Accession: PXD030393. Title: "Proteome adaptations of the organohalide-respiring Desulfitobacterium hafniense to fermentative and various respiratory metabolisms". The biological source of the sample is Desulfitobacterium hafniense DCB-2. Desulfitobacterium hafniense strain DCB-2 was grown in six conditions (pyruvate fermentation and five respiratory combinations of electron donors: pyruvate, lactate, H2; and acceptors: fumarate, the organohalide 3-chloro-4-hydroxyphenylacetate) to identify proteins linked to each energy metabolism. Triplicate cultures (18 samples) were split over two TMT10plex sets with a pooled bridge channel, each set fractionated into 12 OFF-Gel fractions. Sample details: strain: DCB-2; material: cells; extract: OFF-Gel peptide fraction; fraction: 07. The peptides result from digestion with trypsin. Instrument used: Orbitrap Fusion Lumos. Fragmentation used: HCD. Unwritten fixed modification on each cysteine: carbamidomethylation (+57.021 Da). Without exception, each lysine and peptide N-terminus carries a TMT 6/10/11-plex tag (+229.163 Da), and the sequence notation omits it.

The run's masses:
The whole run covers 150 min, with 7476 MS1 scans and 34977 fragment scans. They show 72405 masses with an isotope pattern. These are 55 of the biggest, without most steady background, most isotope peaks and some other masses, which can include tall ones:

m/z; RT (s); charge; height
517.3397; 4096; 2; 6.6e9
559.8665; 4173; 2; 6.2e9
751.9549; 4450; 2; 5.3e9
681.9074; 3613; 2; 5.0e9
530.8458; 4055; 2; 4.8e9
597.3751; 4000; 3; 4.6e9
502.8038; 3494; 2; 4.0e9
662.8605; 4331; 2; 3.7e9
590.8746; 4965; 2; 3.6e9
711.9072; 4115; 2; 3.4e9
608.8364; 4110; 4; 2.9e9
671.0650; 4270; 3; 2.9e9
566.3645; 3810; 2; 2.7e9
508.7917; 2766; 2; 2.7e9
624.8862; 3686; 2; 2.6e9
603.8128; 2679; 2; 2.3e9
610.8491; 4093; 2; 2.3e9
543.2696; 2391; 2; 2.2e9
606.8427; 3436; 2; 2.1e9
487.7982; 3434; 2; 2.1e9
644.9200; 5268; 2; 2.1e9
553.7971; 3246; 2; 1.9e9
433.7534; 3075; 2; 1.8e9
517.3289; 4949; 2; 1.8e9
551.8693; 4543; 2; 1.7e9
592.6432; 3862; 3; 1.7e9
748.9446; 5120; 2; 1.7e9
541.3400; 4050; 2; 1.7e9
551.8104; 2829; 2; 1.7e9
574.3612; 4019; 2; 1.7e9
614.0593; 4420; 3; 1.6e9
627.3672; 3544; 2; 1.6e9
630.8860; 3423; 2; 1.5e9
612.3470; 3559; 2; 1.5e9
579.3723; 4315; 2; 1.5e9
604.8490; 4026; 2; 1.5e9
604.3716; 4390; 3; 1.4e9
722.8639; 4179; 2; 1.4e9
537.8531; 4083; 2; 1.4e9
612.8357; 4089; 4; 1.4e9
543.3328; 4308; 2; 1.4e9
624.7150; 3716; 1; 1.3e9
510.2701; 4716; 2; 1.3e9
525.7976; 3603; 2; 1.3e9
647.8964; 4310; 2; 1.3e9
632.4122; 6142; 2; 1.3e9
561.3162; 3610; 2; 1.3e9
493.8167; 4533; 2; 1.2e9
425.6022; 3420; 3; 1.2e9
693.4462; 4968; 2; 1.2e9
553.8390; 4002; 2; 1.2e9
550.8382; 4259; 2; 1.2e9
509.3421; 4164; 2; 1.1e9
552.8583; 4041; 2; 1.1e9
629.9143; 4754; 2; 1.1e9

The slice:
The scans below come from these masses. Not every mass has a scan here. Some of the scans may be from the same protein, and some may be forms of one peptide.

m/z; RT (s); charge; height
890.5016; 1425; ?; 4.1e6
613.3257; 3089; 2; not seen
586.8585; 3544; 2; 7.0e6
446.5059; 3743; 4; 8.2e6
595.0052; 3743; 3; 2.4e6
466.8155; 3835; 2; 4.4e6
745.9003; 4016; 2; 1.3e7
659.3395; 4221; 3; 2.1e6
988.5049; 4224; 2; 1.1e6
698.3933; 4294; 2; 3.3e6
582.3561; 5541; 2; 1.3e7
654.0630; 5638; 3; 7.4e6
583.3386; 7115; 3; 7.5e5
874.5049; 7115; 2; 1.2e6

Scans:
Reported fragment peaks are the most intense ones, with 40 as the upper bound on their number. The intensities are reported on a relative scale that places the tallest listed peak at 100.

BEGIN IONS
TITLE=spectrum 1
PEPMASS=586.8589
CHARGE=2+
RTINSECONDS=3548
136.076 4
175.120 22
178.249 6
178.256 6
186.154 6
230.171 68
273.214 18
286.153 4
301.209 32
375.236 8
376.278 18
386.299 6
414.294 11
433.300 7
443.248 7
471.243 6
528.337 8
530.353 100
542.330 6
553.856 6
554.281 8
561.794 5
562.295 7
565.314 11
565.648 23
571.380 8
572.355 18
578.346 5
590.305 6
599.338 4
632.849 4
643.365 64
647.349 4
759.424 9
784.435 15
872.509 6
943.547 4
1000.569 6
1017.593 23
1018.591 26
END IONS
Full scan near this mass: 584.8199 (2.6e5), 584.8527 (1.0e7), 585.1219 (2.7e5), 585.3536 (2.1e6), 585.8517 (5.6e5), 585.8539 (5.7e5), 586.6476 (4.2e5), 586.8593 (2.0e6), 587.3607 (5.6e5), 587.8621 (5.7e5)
Best match: AINDPGK (confident, 99%)
Fragment ions: tag ion at 230.171, a1 at 273.214, b1 at 301.209, y1 at 376.278, a2 at 386.299, b2 at 414.294, y2 at 433.300, b3 at 528.337, y3 at 530.353, p-NH3^2 at 578.346, b4 at 643.365, y5 at 759.424, y6 at 872.509

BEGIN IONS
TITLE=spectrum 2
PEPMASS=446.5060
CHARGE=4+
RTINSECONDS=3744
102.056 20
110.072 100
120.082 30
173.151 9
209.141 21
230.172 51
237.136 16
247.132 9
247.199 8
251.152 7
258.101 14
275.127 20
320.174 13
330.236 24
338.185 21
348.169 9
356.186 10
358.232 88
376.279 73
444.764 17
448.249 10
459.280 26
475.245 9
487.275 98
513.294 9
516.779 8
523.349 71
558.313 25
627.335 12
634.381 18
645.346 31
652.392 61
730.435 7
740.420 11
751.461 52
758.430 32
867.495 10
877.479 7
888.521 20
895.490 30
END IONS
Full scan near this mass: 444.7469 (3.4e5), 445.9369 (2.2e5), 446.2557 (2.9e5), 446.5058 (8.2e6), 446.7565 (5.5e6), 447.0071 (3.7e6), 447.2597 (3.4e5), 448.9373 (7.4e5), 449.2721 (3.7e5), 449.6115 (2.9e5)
Best match: QEASLHHVEFK (confident, 99%)
Fragment ions: Imm-E at 102.056, Imm-H at 110.072, Imm-F at 120.082, internal HV-CO at 209.141, tag ion at 230.172, internal HV at 237.136, internal HH-CO at 247.132, internal LH at 251.152, internal HH at 275.127, internal SLH-H2O at 320.174, a1 at 330.236, internal SLH at 338.185, b1 at 358.232, y1 at 376.279, y5^2 at 444.764, b6^2 at 448.249, a2 at 459.280, internal SLHH at 475.245, b2 at 487.275, y6^2 at 513.294, b7^2 at 516.779, y2 at 523.349, b3 at 558.313, b4-H2O at 627.335, y3-H2O at 634.381, b4 at 645.346, y3 at 652.392, a5 at 730.435, b5-H2O at 740.420, y4 at 751.461, b5 at 758.430, a6 at 867.495, b6-H2O at 877.479, y5 at 888.521, b6 at 895.490

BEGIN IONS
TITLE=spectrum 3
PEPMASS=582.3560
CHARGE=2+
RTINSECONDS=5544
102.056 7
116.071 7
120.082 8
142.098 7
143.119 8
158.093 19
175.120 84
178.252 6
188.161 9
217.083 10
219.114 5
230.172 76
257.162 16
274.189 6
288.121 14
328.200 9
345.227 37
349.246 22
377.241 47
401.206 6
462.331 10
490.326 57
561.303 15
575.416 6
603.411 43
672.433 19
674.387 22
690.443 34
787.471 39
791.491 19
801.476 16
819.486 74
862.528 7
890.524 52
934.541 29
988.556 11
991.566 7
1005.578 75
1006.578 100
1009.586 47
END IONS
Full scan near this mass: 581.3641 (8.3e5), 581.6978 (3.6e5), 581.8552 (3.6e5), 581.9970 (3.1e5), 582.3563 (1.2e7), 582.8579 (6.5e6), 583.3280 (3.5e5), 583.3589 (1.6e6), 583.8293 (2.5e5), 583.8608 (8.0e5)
Best match: FLISEAVR (confident, 99%)
Fragment ions: Imm-E at 102.056, Imm-F at 120.082, y1-NH3 at 158.093, y1 at 175.120, internal SE at 217.083, tag ion at 230.172, y2-NH3 at 257.162, y2 at 274.189, internal SEA at 288.121, y3-NH3 at 328.200, y3 at 345.227, a1 at 349.246, b1 at 377.241, internal ISEA at 401.206, a2 at 462.331, b2 at 490.326, y5 at 561.303, a3 at 575.416, b3 at 603.411, b4-H2O at 672.433, y6 at 674.387, b4 at 690.443, y7 at 787.471, a5 at 791.491, b5-H2O at 801.476, b5 at 819.486, a6 at 862.528, b6 at 890.524

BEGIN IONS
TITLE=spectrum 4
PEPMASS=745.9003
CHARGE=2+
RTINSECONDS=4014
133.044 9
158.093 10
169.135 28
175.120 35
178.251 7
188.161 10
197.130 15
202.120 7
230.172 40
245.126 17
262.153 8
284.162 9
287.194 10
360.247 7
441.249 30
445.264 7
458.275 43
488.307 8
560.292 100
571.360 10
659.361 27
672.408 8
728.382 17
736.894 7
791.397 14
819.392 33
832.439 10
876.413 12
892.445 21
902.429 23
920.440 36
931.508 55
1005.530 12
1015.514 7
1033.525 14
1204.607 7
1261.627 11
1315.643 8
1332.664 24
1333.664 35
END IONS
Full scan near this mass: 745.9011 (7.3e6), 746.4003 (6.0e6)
Best match: GTGDVCTIPVSR (confident, 99%)
Fragment ions: Imm-C(cam) at 133.044, y1-NH3 at 158.093, internal PV-CO at 169.135, y1 at 175.120, internal PV at 197.130, tag ion at 230.172, y2-NH3 at 245.126, y2 at 262.153, internal PVS at 284.162, b1 at 287.194, a2 at 360.247, y4-NH3 at 441.249, b3 at 445.264, y4 at 458.275, b4 at 560.292, y5 at 571.360, b5 at 659.361, y6 at 672.408, p-H2O^2 at 736.894, a6 at 791.397, b6 at 819.392, y7 at 832.439, a7 at 892.445, b7-H2O at 902.429, b7 at 920.440, y8 at 931.508, a8 at 1005.530, b8-H2O at 1015.514, b8 at 1033.525, y11 at 1204.607

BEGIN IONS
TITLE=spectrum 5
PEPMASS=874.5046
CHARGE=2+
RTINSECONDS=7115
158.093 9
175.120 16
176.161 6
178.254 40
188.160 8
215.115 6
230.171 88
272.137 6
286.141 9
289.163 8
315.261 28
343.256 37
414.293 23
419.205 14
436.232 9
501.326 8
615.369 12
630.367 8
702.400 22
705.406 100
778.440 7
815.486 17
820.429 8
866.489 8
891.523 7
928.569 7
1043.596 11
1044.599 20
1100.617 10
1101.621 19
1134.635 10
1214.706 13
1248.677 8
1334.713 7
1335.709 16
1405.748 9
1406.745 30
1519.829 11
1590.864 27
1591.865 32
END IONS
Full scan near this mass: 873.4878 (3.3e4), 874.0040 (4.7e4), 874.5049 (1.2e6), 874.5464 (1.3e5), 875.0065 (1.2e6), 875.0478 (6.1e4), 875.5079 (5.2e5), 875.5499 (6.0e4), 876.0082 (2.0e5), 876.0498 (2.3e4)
Best match: LASNSLLDGLVFGGR (confident, 99%)
Fragment ions: y1-NH3 at 158.093, y1 at 175.120, y2-NH3 at 215.115, tag ion at 230.171, y3-NH3 at 272.137, internal LDG at 286.141, y3 at 289.163, a1 at 315.261, b1 at 343.256, b2 at 414.293, y4-NH3 at 419.205, y4 at 436.232, b3 at 501.326, b4 at 615.369, b5 at 702.400, y7 at 705.406, b6 at 815.486, y8 at 820.429, b7 at 928.569, b8 at 1043.596, b9 at 1100.617, y13 at 1334.713, y14 at 1405.748

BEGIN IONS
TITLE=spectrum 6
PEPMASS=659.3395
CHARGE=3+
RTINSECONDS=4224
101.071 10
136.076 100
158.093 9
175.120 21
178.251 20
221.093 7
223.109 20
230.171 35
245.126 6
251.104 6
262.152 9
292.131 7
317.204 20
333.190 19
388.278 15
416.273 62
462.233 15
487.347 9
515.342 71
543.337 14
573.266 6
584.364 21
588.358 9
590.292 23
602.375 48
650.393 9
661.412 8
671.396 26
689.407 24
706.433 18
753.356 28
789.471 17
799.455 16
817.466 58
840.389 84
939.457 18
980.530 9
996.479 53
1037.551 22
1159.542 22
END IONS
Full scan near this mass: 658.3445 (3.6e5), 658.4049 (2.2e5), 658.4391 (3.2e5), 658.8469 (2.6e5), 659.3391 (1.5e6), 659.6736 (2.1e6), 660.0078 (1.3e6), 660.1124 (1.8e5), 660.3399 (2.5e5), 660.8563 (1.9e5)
Best match: SVVSSQYGVSYQEASR (confident, 99%)
Fragment ions: Imm-Q at 101.071, Imm-Y at 136.076, y1-NH3 at 158.093, y1 at 175.120, internal YG at 221.093, y4-NH3^2 at 223.109, tag ion at 230.171, y2-NH3 at 245.126, internal SY at 251.104, y2 at 262.152, internal QY at 292.131, b1 at 317.204, y3 at 333.190, a2 at 388.278, b2 at 416.273, y4 at 462.233, a3 at 487.347, b3 at 515.342, y5-NH3 at 573.266, b4-H2O at 584.364, y5 at 590.292, b4 at 602.375, a5 at 661.412, b5-H2O at 671.396, b5 at 689.407, y6 at 753.356, a6 at 789.471, b6-H2O at 799.455, b6 at 817.466, y7 at 840.389, y8 at 939.457, b7 at 980.530, y9 at 996.479, b8 at 1037.551, y10 at 1159.542

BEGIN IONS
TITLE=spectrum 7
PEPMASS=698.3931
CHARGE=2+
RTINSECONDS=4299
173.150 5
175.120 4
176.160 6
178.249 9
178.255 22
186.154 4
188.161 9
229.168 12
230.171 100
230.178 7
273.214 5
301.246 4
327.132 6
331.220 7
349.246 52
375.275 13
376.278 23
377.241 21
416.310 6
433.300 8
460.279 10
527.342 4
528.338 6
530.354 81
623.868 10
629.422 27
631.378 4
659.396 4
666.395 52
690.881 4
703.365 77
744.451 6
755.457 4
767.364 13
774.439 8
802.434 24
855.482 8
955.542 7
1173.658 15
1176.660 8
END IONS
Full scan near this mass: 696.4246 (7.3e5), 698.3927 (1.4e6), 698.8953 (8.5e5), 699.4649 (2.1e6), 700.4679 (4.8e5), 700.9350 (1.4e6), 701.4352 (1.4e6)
Best match: FM(+15.99)QDVPGK (confident, 99%)
Fragment ions: tag ion at 230.171, a1 at 349.246, y1 at 376.278, b1 at 377.241, y2 at 433.300, b2-CH4SO at 460.279, y3 at 530.354, y4 at 629.422, p-CH4SO^2 at 666.395, b4-CH4SO at 703.365, y5 at 744.451, b4 at 767.364, b5-CH4SO at 802.434, y6-NH3 at 855.482, y7-CH4SO at 955.542

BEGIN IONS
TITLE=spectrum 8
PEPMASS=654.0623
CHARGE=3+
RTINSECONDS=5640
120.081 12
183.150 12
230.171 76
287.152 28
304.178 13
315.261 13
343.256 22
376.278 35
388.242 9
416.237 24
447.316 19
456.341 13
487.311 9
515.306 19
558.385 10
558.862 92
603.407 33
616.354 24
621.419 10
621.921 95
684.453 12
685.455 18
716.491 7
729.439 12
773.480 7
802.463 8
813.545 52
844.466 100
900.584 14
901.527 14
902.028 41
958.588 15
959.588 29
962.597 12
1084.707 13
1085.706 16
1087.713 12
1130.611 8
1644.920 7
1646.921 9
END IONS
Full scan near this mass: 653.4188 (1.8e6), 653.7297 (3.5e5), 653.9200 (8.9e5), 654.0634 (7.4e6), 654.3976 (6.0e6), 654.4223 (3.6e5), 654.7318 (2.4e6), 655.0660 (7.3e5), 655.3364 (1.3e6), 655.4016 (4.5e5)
Best match: GEVTLDFRPIGVAK (confident, 99%)
Fragment ions: Imm-F at 120.081, tag ion at 230.171, internal FR at 304.178, y1 at 376.278, a2 at 388.242, b2 at 416.237, y2 at 447.316, a3 at 487.311, b3 at 515.306, y8^2 at 558.862, y4 at 603.407, b4 at 616.354, y5 at 716.491, b5 at 729.439, y6 at 813.545, b6 at 844.466, b8-NH3 at 1130.611

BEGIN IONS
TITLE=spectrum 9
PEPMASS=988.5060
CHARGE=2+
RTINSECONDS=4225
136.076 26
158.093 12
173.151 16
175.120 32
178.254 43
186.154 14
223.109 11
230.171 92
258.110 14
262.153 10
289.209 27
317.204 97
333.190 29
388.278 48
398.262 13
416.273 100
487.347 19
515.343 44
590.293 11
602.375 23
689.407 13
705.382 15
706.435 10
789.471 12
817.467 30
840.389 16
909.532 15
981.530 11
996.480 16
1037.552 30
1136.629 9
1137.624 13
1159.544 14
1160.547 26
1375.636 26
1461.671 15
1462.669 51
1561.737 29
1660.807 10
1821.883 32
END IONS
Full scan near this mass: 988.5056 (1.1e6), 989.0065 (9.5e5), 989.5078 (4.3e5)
Same neutral mass as scan 6, in a different charge state and at about the same time. The peaks in common include that scan's b8, y1, y2, y3, y5, y7, y9 and y10.
Best match: SVVSSQYGVSYQEASR (confident, 99%)
Fragment ions: Imm-Y at 136.076, y1-NH3 at 158.093, y1 at 175.120, tag ion at 230.171, internal QE at 258.110, y2 at 262.153, a1 at 289.209, b1 at 317.204, y3 at 333.190, a2 at 388.278, b2-H2O at 398.262, b2 at 416.273, a3 at 487.347, b3 at 515.343, y5 at 590.293, b4 at 602.375, b5 at 689.407, a6 at 789.471, b6 at 817.467, y7 at 840.389, y9 at 996.480, b8 at 1037.552, b9 at 1136.629, b9 13C at 1137.624, y10 at 1159.544, y13 at 1461.671

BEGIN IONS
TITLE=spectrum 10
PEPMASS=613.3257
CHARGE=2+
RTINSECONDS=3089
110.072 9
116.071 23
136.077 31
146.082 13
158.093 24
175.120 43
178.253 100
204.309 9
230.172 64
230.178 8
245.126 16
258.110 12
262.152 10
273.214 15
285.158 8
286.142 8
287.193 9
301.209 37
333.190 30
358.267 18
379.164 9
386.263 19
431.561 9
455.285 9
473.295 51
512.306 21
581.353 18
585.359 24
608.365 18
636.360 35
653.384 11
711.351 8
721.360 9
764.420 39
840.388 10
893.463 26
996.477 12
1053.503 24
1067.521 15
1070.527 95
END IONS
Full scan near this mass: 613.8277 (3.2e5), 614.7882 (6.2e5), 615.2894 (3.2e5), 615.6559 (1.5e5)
Relative to scan 6, this peptide measures about 750.36 Da lighter. Recurring here: that scan's y1, y2, y3 and y7. Moved by the same mass: scan 6's b8 to 287.193 (b1 here).
Best match: GVSYQEASR (confident, 99%)
Fragment ions: Imm-Y at 136.077, y1-NH3 at 158.093, y1 at 175.120, tag ion at 230.172, y2-NH3 at 245.126, y2 at 262.152, b1 at 287.193, y3 at 333.190, a2 at 358.267, internal SYQ at 379.164, b2 at 386.263, b3-H2O at 455.285, b3 at 473.295, a4 at 608.365, b4 at 636.360, b5 at 764.420, y7 at 840.388, b6 at 893.463

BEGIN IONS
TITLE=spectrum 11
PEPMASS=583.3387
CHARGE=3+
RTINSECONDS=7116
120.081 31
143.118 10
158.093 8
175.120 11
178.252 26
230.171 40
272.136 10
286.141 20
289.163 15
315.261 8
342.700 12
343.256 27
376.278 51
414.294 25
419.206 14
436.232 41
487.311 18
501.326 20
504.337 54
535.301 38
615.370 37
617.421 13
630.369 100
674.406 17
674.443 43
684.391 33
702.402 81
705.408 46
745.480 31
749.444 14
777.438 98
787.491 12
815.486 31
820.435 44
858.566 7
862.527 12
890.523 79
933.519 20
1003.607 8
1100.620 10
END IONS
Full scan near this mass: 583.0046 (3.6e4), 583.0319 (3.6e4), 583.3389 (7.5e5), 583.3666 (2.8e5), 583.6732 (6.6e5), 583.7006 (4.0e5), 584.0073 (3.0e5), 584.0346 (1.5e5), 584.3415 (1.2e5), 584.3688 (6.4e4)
The same neutral mass as scan 5, at another charge and at about the same time. The peaks in common include scan 5's b5, b6, b9, y1, y3, y4, y7 and y8.
Best match: LASNSLLDGLVFGGR (confident, 99%)
Fragment ions: Imm-F at 120.081, y1-NH3 at 158.093, y1 at 175.120, tag ion at 230.171, y3-NH3 at 272.136, internal LDG at 286.141, y3 at 289.163, a1 at 315.261, b1 at 343.256, b2 at 414.294, y4-NH3 at 419.206, y4 at 436.232, b3 at 501.326, y5 at 535.301, b4 at 615.370, a5 at 674.406, b5-H2O at 684.391, b5 at 702.402, y7 at 705.408, a6 at 787.491, b6 at 815.486, y8 at 820.435, y9 at 933.519, b9 at 1100.620

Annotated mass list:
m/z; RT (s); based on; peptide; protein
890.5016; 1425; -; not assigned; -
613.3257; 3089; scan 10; GVSYQEASR; Hydrogenase, Fe-only (B8FRF9)
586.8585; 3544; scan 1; AINDPGK; Hydrogenase, Fe-only (B8FRF9)
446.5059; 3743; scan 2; QEASLHHVEFK; Hydrogenase, Fe-only (B8FRF9)
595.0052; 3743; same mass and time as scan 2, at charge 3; QEASLHHVEFK; Hydrogenase, Fe-only (B8FRF9)
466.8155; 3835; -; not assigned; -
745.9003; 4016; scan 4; GTGDVCTIPVSR; L-aspartate oxidase (B8FZE2)
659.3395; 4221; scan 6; SVVSSQYGVSYQEASR; Hydrogenase, Fe-only (B8FRF9)
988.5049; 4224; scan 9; SVVSSQYGVSYQEASR; Hydrogenase, Fe-only (B8FRF9)
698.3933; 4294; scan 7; FM(+15.99)QDVPGK; L-aspartate oxidase (B8FZE2)
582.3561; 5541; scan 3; FLISEAVR; L-aspartate oxidase (B8FZE2)
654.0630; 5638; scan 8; GEVTLDFRPIGVAK; L-aspartate oxidase (B8FZE2)
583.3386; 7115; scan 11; LASNSLLDGLVFGGR; L-aspartate oxidase (B8FZE2)
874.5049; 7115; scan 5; LASNSLLDGLVFGGR; L-aspartate oxidase (B8FZE2)

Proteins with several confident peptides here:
- Scans 1, 2, 6, 9 and 10: 4 peptides of Hydrogenase, Fe-only (Dhaf_2037, B8FRF9). These scans cover residues 594-604, 699-705 and 717-732 of its 1150 residues.
- Scans 3, 4, 5, 7, 8 and 11: 5 peptides of L-aspartate oxidase (Dhaf_0157, B8FZE2). These scans cover residues 255-262, 276-283, 302-315, 382-396 and 528-539 of its 541 residues.